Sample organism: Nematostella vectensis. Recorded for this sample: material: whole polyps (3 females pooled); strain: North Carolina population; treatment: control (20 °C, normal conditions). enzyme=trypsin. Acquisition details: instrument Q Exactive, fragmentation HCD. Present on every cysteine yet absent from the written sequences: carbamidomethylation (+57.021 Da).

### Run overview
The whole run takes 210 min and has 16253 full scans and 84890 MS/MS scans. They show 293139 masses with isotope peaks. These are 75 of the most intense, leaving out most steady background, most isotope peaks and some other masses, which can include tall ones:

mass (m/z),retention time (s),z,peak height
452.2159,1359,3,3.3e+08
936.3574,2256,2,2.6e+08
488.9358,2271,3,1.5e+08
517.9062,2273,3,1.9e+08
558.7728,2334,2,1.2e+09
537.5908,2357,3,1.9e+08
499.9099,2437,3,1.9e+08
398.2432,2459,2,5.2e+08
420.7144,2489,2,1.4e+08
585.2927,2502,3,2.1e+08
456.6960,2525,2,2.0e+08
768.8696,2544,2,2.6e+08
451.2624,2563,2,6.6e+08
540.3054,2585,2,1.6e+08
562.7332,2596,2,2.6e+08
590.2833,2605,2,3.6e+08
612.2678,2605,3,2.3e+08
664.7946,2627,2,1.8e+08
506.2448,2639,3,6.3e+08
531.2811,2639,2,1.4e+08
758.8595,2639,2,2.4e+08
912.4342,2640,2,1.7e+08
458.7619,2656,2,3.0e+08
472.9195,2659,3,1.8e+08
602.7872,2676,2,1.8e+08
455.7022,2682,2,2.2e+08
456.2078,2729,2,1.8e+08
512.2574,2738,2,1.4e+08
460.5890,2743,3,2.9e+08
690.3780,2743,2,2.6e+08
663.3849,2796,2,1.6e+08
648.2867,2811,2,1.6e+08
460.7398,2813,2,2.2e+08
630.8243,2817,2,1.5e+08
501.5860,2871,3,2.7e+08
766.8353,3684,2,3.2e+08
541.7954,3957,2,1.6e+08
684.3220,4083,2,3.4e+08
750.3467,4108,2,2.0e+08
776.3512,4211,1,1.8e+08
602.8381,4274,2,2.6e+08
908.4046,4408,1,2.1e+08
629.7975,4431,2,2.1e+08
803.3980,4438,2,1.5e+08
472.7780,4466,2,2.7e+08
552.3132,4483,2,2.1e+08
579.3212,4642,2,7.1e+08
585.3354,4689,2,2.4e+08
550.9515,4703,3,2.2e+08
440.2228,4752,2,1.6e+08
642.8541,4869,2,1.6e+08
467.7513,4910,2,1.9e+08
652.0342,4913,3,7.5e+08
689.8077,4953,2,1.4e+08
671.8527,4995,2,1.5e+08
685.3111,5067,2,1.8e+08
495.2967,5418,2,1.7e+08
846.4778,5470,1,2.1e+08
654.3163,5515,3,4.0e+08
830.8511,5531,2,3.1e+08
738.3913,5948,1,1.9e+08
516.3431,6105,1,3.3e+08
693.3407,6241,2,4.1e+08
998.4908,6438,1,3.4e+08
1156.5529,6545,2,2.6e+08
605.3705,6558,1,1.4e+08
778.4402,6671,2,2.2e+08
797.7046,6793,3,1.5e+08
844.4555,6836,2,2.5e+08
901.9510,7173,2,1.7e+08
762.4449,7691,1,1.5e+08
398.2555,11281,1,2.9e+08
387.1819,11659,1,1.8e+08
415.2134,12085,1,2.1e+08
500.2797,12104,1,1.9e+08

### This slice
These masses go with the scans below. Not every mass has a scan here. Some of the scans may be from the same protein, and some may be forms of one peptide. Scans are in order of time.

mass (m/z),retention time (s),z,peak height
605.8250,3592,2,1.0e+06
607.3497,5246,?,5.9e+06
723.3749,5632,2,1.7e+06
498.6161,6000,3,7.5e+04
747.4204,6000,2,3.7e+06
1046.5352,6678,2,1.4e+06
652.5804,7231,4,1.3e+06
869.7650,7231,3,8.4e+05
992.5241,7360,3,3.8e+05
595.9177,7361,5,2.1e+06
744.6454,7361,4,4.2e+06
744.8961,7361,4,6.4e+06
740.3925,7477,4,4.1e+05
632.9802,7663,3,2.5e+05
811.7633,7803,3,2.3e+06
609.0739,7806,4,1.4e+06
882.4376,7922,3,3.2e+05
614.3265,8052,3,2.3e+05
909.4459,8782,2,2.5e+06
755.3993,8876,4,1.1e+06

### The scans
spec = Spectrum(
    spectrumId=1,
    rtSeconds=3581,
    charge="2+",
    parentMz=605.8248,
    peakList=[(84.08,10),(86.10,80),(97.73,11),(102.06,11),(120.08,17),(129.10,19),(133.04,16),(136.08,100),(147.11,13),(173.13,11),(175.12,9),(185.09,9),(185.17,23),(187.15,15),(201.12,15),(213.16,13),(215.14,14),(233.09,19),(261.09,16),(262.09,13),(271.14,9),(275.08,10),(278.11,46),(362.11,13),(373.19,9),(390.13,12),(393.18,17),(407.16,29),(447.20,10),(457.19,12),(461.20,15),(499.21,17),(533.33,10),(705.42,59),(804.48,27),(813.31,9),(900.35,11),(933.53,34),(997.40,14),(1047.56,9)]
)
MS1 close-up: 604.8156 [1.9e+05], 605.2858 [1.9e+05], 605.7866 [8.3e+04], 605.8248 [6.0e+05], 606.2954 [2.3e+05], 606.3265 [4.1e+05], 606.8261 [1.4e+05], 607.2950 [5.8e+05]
Ions assigned: y1 147.11, y5 533.33, y7 705.42, y8 804.48, y9 933.53, b2 278.11, b3 407.16, y1-18 129.10, b2-17 261.09, b3-17 390.13, internal VT-28 173.13, internal LV-28 185.17, internal VT 201.12, internal LV 213.16, K-17 immonium 84.08, L/I immonium 86.10, E immonium 102.06, Y immonium 136.08
Likeliest peptide: YNEVTASSLVK
How sure: 99%
Lower-ranked matches: none close
From: Class II aldolase/adducin N-terminal domain-containing protein (NEMVEDRAFT_v1g99928, A7S0I1)

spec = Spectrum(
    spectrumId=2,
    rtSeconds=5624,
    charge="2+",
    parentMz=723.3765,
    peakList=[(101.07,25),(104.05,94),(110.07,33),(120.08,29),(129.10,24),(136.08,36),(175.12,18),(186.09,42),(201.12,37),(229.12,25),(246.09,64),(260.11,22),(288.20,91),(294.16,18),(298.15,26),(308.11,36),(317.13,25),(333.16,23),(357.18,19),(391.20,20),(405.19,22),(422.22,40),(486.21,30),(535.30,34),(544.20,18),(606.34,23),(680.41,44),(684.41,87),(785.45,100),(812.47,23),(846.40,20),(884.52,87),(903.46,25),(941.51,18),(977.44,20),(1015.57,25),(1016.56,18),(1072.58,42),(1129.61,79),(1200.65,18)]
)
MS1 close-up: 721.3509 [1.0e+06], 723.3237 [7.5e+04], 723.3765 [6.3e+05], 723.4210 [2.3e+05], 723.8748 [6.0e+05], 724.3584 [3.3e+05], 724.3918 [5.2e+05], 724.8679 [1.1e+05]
Ions assigned: y1 175.12, y2 288.20, y6 684.41, y7 785.45, y8 884.52, y9 1015.57, y10 1072.58, y11 1129.61, y12 1200.65, b3 246.09, b4 317.13, b7-18 544.20, internal AGG 186.09, internal VT 201.12, internal DI 229.12, internal GMA 260.11, M immonium 104.05
Likeliest peptide: GGMAGGMVTPIADIR
How sure: 90%
Lower-ranked matches: none close
From: Class II aldolase/adducin N-terminal domain-containing protein (NEMVEDRAFT_v1g99928, A7S0I1)

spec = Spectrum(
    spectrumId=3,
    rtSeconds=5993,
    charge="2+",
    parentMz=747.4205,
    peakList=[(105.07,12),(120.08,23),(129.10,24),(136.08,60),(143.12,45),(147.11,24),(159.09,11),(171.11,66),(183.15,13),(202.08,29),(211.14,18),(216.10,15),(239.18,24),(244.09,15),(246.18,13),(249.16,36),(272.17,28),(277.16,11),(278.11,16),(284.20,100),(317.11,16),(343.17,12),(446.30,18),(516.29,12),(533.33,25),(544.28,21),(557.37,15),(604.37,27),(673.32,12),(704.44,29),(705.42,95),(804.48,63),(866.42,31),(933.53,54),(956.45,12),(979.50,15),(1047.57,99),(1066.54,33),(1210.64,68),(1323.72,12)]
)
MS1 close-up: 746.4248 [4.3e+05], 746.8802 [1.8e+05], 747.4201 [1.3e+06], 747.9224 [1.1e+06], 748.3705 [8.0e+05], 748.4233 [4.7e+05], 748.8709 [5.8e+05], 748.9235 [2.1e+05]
Relative to scan 1, the neutral mass is about 283.19 Da heavier. The peaks in common include scan 1's y1, y5, y7, y8 and y9.
Ions assigned: y1 147.11, y2 246.18, y4 446.30, y5 533.33, y6 604.37, y7 705.42, y8 804.48, y9 933.53, y10 1047.57, y11 1210.64, y12 1323.72, b2 171.11, b3 284.20, y1-18 129.10, b5-17 544.28, b6-17 673.32, a2 143.12, internal NE-28 216.10, internal NE 244.09, internal LY-28 249.16, internal LY 277.16, internal YN 278.11, internal NEV 343.17, Y immonium 136.08
Likeliest peptide: GLLYNEVTASSLVK
How sure: 99%
Lower-ranked matches: none close
From: Class II aldolase/adducin N-terminal domain-containing protein (NEMVEDRAFT_v1g99928, A7S0I1)

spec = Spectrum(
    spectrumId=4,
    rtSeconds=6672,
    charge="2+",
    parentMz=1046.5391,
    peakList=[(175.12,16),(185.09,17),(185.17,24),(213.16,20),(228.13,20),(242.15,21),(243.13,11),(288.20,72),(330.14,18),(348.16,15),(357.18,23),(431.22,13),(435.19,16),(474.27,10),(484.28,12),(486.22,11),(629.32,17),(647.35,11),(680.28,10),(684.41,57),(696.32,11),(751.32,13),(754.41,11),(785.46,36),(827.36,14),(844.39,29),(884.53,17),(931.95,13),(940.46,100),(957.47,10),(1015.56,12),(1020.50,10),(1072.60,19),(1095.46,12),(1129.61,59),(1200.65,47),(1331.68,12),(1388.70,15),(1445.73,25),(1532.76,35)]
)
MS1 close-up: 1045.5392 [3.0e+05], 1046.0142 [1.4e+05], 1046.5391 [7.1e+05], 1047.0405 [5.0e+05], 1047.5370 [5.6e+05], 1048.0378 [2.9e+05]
Against scan 2, the neutral mass is about 646.33 Da heavier. Shared peaks include that scan's y2, y6, y7, y8, y9, y10, y11 and y12.
Ions assigned: y1 175.12, y2 288.20, y4 474.27, y6 684.41, y7 785.46, y8 884.53, y9 1015.56, y10 1072.60, y11 1129.61, y12 1200.65, y13 1331.68, y14 1388.70, y15 1445.73, y16 1532.76, y19^2 940.46, b2 213.16, b6 647.35, y19-17^2 931.95, a2 185.17, internal PS 185.09, internal PSY-18 330.14, internal PSY 348.16, internal PSYS 435.19
Likeliest peptide: LVPSYSGGMAGGMVTPIADIR
How sure: 99%
Lower-ranked matches: none close
From: Class II aldolase/adducin N-terminal domain-containing protein (NEMVEDRAFT_v1g99928, A7S0I1)

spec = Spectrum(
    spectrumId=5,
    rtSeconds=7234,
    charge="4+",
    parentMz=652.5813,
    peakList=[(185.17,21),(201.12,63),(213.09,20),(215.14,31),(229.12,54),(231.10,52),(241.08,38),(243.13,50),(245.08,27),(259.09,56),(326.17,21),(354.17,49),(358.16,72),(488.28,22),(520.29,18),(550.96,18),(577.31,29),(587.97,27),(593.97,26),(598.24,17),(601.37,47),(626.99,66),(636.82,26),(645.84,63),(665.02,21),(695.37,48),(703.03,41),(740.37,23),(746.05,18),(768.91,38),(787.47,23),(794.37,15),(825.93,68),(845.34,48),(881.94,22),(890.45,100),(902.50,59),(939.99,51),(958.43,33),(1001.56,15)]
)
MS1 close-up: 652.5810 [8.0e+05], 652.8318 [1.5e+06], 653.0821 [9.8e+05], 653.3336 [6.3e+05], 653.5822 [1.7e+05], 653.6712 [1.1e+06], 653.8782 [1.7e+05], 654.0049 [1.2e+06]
Ions assigned: y10^2 520.29, y11^2 577.31, y12^2 645.84, y13^2 695.37, y14^2 768.91, y15^2 825.93, y15^3 550.96, y16^2 890.45, y16^3 593.97, y17^2 939.99, y17^3 626.99, y19^3 703.03, y20^3 746.05, b2 259.09, y16-17^2 881.94, b2-18 241.08, b3-18 354.17, b5-18 598.24, a2 231.10, internal DI-28 201.12, internal EL-28 215.14, internal DI 229.12, internal EL 243.13, internal ED 245.08, internal LED 358.16
Likeliest peptide: EELEDIVENFVHNGPRPASEGIR
How sure: 99%
Lower-ranked matches: none close
From: Class II aldolase/adducin N-terminal domain-containing protein (NEMVEDRAFT_v1g99928, A7S0I1)

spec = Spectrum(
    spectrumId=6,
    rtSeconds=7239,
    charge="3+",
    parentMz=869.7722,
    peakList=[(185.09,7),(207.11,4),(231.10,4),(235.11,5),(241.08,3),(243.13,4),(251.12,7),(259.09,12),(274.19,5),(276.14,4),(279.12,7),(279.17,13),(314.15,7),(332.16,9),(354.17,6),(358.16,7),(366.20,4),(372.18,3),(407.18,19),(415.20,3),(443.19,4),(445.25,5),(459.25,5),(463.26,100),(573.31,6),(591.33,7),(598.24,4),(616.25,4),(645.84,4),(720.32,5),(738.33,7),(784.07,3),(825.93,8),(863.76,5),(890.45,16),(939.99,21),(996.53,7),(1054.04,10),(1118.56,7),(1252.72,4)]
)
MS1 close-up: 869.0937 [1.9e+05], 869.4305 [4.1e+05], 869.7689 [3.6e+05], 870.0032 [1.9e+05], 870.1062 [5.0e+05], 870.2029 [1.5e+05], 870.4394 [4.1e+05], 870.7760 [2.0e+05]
The same neutral mass as scan 5, in a different charge state and at about the same time. Recurring here: that scan's b2, y12^2, y15^2, y16^2 and y17^2.
Ions assigned: y12^2 645.84, y15^2 825.93, y16^2 890.45, y17^2 939.99, y18^2 996.53, y19^2 1054.04, y20^2 1118.56, b2 259.09, b3 372.18, b5 616.25, b2-18 241.08, b3-18 354.17, b5-18 598.24, a2 231.10, precursor-18^3 863.76, internal LED 358.16
Likeliest peptide: EELEDIVENFVHNGPRPASEGIR
How sure: 90%
Lower-ranked matches: none close
From: Class II aldolase/adducin N-terminal domain-containing protein (NEMVEDRAFT_v1g99928, A7S0I1)

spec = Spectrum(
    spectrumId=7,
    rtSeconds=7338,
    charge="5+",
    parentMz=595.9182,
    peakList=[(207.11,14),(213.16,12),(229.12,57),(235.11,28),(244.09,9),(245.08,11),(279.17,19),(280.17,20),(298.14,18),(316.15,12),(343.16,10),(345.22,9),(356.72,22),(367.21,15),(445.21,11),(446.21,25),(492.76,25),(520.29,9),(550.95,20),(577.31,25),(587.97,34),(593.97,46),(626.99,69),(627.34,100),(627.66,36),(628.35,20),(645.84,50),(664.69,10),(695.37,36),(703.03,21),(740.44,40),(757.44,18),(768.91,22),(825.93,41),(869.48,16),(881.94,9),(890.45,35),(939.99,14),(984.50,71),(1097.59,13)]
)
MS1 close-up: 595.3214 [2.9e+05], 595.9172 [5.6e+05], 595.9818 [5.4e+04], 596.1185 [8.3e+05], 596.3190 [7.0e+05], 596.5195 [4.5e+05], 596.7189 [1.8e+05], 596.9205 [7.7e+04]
Against scan 5, the neutral mass is about 368.26 Da heavier. The peaks in common include scan 5's y14^2, y15^2, y15^3, y16^2, y16^3, y17^2, y17^3 and y19^3.
Ions assigned: y3 345.22, y10^2 520.29, y11^2 577.31, y12^2 645.84, y13^2 695.37, y14^2 768.91, y15^2 825.93, y15^3 550.95, y16^2 890.45, y16^3 593.97, y17^2 939.99, y17^3 626.99, y18^3 664.69, y19^3 703.03, b2 213.16, b6 740.44, b7 869.48, b8 984.50, b8^2 492.76, b9 1097.59, y16-17^2 881.94, internal DI 229.12, internal EN 244.09, internal ED 245.08, internal VEN 343.16
Likeliest peptide: VLREELEDIVENFVHNGPRPASEGIR
How sure: 99%
Lower-ranked matches: none close
From: Class II aldolase/adducin N-terminal domain-containing protein (NEMVEDRAFT_v1g99928, A7S0I1)

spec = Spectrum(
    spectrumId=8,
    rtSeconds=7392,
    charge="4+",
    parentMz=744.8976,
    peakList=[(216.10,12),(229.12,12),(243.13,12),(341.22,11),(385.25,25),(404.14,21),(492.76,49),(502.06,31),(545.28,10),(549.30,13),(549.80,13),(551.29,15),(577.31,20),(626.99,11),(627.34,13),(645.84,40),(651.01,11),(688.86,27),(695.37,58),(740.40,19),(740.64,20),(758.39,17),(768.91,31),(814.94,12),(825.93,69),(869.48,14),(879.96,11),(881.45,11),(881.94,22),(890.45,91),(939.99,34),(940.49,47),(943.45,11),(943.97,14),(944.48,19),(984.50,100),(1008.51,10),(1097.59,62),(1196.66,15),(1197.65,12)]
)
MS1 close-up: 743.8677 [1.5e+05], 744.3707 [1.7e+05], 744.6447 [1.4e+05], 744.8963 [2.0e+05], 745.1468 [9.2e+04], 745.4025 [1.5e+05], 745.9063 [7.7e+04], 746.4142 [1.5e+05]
Ions assigned: y11^2 577.31, y12^2 645.84, y13^2 695.37, y14^2 768.91, y15^2 825.93, y16^2 890.45, y17^2 939.99, y17^3 626.99, b5 627.34, b7 869.48, b8 984.50, b8^2 492.76, b9 1097.59, b9^2 549.30, b10 1196.66, y16-18^2 881.45, y16-17^2 881.94, internal DI 229.12, internal EL 243.13, b9^2 M+1 549.80, y17^2 M+1 940.49
Likeliest peptide: VLREELEDIVENFVHNGPRPASEGIR as its M+1 isotope
How sure: 90%
Lower-ranked matches: none close
From: Class II aldolase/adducin N-terminal domain-containing protein (NEMVEDRAFT_v1g99928, A7S0I1)

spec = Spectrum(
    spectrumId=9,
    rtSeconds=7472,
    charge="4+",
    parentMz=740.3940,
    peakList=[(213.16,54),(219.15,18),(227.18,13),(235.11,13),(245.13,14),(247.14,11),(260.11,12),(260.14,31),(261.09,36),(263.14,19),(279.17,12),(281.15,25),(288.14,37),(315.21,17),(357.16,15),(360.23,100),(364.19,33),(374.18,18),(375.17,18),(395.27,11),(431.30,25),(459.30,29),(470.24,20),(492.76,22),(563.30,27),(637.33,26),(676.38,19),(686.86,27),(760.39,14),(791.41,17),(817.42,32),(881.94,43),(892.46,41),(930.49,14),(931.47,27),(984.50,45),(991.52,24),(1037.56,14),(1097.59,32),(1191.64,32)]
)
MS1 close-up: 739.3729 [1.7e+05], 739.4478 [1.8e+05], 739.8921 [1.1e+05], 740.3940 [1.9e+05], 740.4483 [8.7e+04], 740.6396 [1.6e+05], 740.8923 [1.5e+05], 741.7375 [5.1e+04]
Ions assigned: y5^2 281.15, y12^2 637.33, y13^2 686.86, y14^2 760.39, y15^2 817.42, y16^2 881.94, y17^2 931.47, b2 213.16, b8 984.50, b8^2 492.76, b9 1097.59
Likeliest peptide: VLREELEDIVENFVHN[Ammonia-loss]GPRPASEGIR
How sure: 30%
Lower-ranked matches: none close
From: Class II aldolase/adducin N-terminal domain-containing protein (NEMVEDRAFT_v1g99928, A7S0I1), if the peptide is right

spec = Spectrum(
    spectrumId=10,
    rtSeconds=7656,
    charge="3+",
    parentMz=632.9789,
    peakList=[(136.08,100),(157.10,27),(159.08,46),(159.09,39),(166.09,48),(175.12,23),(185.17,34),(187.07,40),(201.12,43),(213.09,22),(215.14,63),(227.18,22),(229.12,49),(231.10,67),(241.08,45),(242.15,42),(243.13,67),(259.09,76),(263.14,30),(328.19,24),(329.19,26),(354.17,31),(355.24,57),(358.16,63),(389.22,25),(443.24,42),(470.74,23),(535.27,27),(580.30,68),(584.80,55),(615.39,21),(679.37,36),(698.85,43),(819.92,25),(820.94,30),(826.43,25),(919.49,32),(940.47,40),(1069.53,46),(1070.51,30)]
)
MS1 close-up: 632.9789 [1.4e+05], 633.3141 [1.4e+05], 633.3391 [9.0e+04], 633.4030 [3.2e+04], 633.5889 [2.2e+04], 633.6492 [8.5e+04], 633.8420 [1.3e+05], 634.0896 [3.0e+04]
Compared with scan 6, the neutral mass is about 710.38 Da lighter. Shared peaks include scan 6's b2. Moved by the same mass, divided by the ion's charge: that scan's y15^2 to 470.74 (y8^2 here), y16^2 to 535.27 (y9^2 here), y17^2 to 584.80 (y10^2 here), y19^2 to 698.85 (y12^2 here).
Ions assigned: y1 175.12, y3 329.19, y4 443.24, y5 580.30, y6 679.37, y7 826.43, y8^2 470.74, y9 1069.53, y9^2 535.27, y10^2 584.80, y12^2 698.85, y14^2 819.92, b2 259.09, b2-18 241.08, b3-18 354.17, a2 231.10, internal DI-28 201.12, internal EL-28 215.14, internal DI 229.12, internal EL 243.13, internal DIV 328.19, internal LED 358.16
Likeliest peptide: EELEDIVENFVHNGPR
How sure: 99%
Lower-ranked matches: none close
From: Class II aldolase/adducin N-terminal domain-containing protein (NEMVEDRAFT_v1g99928, A7S0I1)

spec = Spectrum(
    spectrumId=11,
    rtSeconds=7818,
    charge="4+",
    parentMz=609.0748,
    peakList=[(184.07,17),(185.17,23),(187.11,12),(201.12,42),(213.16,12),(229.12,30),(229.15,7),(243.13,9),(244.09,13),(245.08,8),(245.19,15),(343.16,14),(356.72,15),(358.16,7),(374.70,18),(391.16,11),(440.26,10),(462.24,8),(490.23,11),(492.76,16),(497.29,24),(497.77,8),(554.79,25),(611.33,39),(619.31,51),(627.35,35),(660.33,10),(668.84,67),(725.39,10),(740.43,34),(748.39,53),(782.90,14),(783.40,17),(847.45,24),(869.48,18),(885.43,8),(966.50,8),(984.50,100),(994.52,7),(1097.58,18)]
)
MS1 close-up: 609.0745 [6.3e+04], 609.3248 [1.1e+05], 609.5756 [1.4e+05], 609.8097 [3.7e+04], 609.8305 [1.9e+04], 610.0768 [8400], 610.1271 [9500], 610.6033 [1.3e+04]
Against scan 7, the neutral mass is about 542.28 Da lighter. The peaks in common include that scan's b2, b6, b7, b8, b8^2 and b9. Shifted by that mass, divided by the ion's charge: that scan's y12^2 to 374.70 (y7^2 here), y14^2 to 497.77 (y9^2 here), y15^2 to 554.79 (y10^2 here), y16^2 to 619.31 (y11^2 here), y17^2 to 668.84 (y12^2 here).
Ions assigned: y2 187.11, y4 440.26, y5 497.29, y6 611.33, y7 748.39, y7^2 374.70, y8 847.45, y9 994.52, y9^2 497.77, y10^2 554.79, y11^2 619.31, y12^2 668.84, y13^2 725.39, y14^2 782.90, b2 213.16, b5 627.35, b6 740.43, b7 869.48, b8 984.50, b8^2 492.76, b9 1097.58, y12-17^2 660.33, b8-18 966.50, a2 185.17, internal DI-28 201.12, internal DI 229.12, internal EL 243.13, internal EN 244.09, internal ED 245.08, internal VEN 343.16, internal LED 358.16, internal ENF 391.16, internal VENF 490.23, y14^2 M+1 783.40
Likeliest peptide: VLREELEDIVENFVHNGPRPA
How sure: 99%
Lower-ranked matches: none close
From: Class II aldolase/adducin N-terminal domain-containing protein (NEMVEDRAFT_v1g99928, A7S0I1)

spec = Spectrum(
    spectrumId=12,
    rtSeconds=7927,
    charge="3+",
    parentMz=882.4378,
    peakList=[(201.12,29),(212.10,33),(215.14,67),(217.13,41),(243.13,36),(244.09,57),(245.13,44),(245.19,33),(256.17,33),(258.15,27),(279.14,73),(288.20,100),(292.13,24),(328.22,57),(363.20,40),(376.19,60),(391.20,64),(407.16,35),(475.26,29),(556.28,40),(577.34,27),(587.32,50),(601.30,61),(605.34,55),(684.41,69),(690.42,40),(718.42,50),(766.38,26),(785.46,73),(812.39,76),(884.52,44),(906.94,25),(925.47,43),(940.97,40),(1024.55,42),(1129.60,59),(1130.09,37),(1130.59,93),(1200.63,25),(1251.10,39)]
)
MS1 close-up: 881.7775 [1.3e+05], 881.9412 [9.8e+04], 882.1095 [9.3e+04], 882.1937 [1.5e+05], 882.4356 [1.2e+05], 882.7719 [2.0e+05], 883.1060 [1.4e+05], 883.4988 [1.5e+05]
Compared with scan 4, this peptide measures about 553.23 Da heavier. Shared peaks include scan 4's y2, y6, y7, y8, y11 and y12. Shifted by that mass: scan 4's b2 to 766.38 (b6 here).
Ions assigned: y2 288.20, y6 684.41, y7 785.46, y8 884.52, y11 1129.60, y12 1200.63, b2 292.13, b3 407.16, b6 766.38, internal DFL 376.19, internal DFLV 475.26
Likeliest peptide: YQDFLVPSYSGGMAGGMVTPIADIR
How sure: 90%
Lower-ranked matches: none close
From: Class II aldolase/adducin N-terminal domain-containing protein (NEMVEDRAFT_v1g99928, A7S0I1)

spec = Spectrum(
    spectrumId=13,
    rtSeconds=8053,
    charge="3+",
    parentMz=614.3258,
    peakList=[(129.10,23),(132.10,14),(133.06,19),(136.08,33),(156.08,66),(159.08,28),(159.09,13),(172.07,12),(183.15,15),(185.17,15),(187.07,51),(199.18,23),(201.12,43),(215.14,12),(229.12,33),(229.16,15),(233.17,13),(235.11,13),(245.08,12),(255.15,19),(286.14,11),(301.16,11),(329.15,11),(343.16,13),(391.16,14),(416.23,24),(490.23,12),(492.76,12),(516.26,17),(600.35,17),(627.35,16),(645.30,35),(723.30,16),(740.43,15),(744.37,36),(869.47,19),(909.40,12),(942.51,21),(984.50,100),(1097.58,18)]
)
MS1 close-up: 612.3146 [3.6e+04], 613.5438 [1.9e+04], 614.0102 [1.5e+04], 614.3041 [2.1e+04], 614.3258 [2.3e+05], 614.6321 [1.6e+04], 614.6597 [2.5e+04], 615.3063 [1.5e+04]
Compared with scan 11, this peptide measures about 592.31 Da lighter. Recurring here: that scan's b5, b6, b7, b8, b8^2 and b9. Moved by the same mass: scan 11's y7 to 156.08 (y1 here), y8 to 255.15 (y2 here).
Ions assigned: y1 156.08, y2 255.15, y4 516.26, y5 645.30, y6 744.37, b5 627.35, b6 740.43, b7 869.47, b8 984.50, b8^2 492.76, b9 1097.58, a2 185.17, internal DI-28 201.12, internal DI 229.12, internal ED 245.08, internal VEN 343.16, internal ENF 391.16, internal VENF 490.23
Likeliest peptide: VLREELEDIVENFVH
How sure: 99%
Lower-ranked matches: none close
From: Class II aldolase/adducin N-terminal domain-containing protein (NEMVEDRAFT_v1g99928, A7S0I1)

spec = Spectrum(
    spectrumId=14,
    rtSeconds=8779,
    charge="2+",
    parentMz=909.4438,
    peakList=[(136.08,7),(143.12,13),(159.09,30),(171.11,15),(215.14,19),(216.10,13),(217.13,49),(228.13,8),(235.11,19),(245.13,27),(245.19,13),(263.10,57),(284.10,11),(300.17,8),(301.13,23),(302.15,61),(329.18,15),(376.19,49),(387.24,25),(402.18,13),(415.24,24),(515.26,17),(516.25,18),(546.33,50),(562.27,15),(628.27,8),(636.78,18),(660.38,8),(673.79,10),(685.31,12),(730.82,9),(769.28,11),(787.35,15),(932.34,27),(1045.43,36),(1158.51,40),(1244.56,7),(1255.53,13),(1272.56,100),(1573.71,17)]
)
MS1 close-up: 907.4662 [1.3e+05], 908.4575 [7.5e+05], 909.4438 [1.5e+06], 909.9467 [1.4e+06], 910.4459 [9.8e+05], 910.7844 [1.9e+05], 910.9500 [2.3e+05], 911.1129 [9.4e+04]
Ions assigned: y2 245.19, y5 546.33, y6 660.38, b7 769.28, b8 932.34, b9 1045.43, b10 1158.51, b11 1272.56, b11^2 636.78, b12^2 685.31, b14 1573.71, b14^2 787.35, b11-17 1255.53, b11-17^2 628.27, a3 245.13, a11 1244.56, internal GL-28 143.12, internal GL 171.11, internal LN 228.13, internal HY 301.13, internal PFG 302.15, internal PFGL 415.24, Y immonium 136.08
Likeliest peptide: ASNDEDHYLLNPFGLL
How sure: 90%
Lower-ranked matches: none close
From: Class II aldolase/adducin N-terminal domain-containing protein (NEMVEDRAFT_v1g99928, A7S0I1)

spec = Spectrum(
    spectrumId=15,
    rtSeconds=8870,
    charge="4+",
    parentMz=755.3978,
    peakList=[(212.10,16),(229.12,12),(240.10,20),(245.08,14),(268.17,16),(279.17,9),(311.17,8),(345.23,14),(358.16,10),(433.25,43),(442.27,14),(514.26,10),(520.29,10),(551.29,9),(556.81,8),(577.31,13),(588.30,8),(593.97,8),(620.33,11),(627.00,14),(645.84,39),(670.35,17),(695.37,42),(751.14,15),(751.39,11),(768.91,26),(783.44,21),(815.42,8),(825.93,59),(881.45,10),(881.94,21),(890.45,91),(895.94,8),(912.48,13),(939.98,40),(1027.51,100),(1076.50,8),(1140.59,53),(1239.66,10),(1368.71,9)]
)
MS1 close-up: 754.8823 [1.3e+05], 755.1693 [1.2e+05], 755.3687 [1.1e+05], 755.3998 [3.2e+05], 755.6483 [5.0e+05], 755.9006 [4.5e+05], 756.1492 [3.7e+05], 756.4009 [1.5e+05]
Ions assigned: y3 345.23, y10^2 520.29, y11^2 577.31, y12^2 645.84, y13^2 695.37, y14^2 768.91, y15^2 825.93, y16^2 890.45, y16^3 593.97, y17^2 939.98, y17^3 627.00, b5 670.35, b6 783.44, b7 912.48, b8 1027.51, b8^2 514.26, b9 1140.59, b10 1239.66, b10^2 620.33, b11 1368.71, b13^2 815.42, y16-18^2 881.45, y16-17^2 881.94, precursor-17^4 751.14, internal DI 229.12, internal ED 245.08, internal LED 358.16, precursor-17^4 M+1 751.39
Likeliest peptide: [Carbamyl]-VLREELEDIVENFVHNGPRPASEGIR
How sure: 30%
Lower-ranked matches: none close
From: Class II aldolase/adducin N-terminal domain-containing protein (NEMVEDRAFT_v1g99928, A7S0I1), if the peptide is right

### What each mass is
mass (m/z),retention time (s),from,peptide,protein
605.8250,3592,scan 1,YNEVTASSLVK,Class II aldolase/adducin N-terminal domain-containing protein (A7S0I1)
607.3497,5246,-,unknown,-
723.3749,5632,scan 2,GGMAGGMVTPIADIR,Class II aldolase/adducin N-terminal domain-containing protein (A7S0I1)
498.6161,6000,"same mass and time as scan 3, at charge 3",GLLYNEVTASSLVK,Class II aldolase/adducin N-terminal domain-containing protein (A7S0I1)
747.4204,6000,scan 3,GLLYNEVTASSLVK,Class II aldolase/adducin N-terminal domain-containing protein (A7S0I1)
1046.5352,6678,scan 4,LVPSYSGGMAGGMVTPIADIR,Class II aldolase/adducin N-terminal domain-containing protein (A7S0I1)
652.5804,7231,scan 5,EELEDIVENFVHNGPRPASEGIR,Class II aldolase/adducin N-terminal domain-containing protein (A7S0I1)
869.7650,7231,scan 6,EELEDIVENFVHNGPRPASEGIR,Class II aldolase/adducin N-terminal domain-containing protein (A7S0I1)
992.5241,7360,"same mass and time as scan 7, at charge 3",VLREELEDIVENFVHNGPRPASEGIR,Class II aldolase/adducin N-terminal domain-containing protein (A7S0I1)
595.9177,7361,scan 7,VLREELEDIVENFVHNGPRPASEGIR,Class II aldolase/adducin N-terminal domain-containing protein (A7S0I1)
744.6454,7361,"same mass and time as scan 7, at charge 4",VLREELEDIVENFVHNGPRPASEGIR,Class II aldolase/adducin N-terminal domain-containing protein (A7S0I1)
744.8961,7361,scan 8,VLREELEDIVENFVHNGPRPASEGIR as its M+1 isotope,Class II aldolase/adducin N-terminal domain-containing protein (A7S0I1)
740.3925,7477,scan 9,VLREELEDIVENFVHN[Ammonia-loss]GPRPASEGIR (only a guess),"Class II aldolase/adducin N-terminal domain-containing protein (A7S0I1), if the peptide is right"
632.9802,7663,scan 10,EELEDIVENFVHNGPR,Class II aldolase/adducin N-terminal domain-containing protein (A7S0I1)
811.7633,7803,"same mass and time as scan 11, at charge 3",VLREELEDIVENFVHNGPRPA,Class II aldolase/adducin N-terminal domain-containing protein (A7S0I1)
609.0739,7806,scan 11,VLREELEDIVENFVHNGPRPA,Class II aldolase/adducin N-terminal domain-containing protein (A7S0I1)
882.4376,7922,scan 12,YQDFLVPSYSGGMAGGMVTPIADIR,Class II aldolase/adducin N-terminal domain-containing protein (A7S0I1)
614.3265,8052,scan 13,VLREELEDIVENFVH,Class II aldolase/adducin N-terminal domain-containing protein (A7S0I1)
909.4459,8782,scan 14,ASNDEDHYLLNPFGLL,Class II aldolase/adducin N-terminal domain-containing protein (A7S0I1)
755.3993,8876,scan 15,[Carbamyl]-VLREELEDIVENFVHNGPRPASEGIR (only a guess),"Class II aldolase/adducin N-terminal domain-containing protein (A7S0I1), if the peptide is right"

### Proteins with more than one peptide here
- Scans 1, 2, 3, 4, 5, 6, 7, 8, 10, 11, 12, 13 and 14: 11 peptides of Class II aldolase/adducin N-terminal domain-containing protein (NEMVEDRAFT_v1g99928, A7S0I1). These scans cover residues 23-48, 50-74 and 116-142 of its 328 residues. Scans 9 and 15 may belong here too.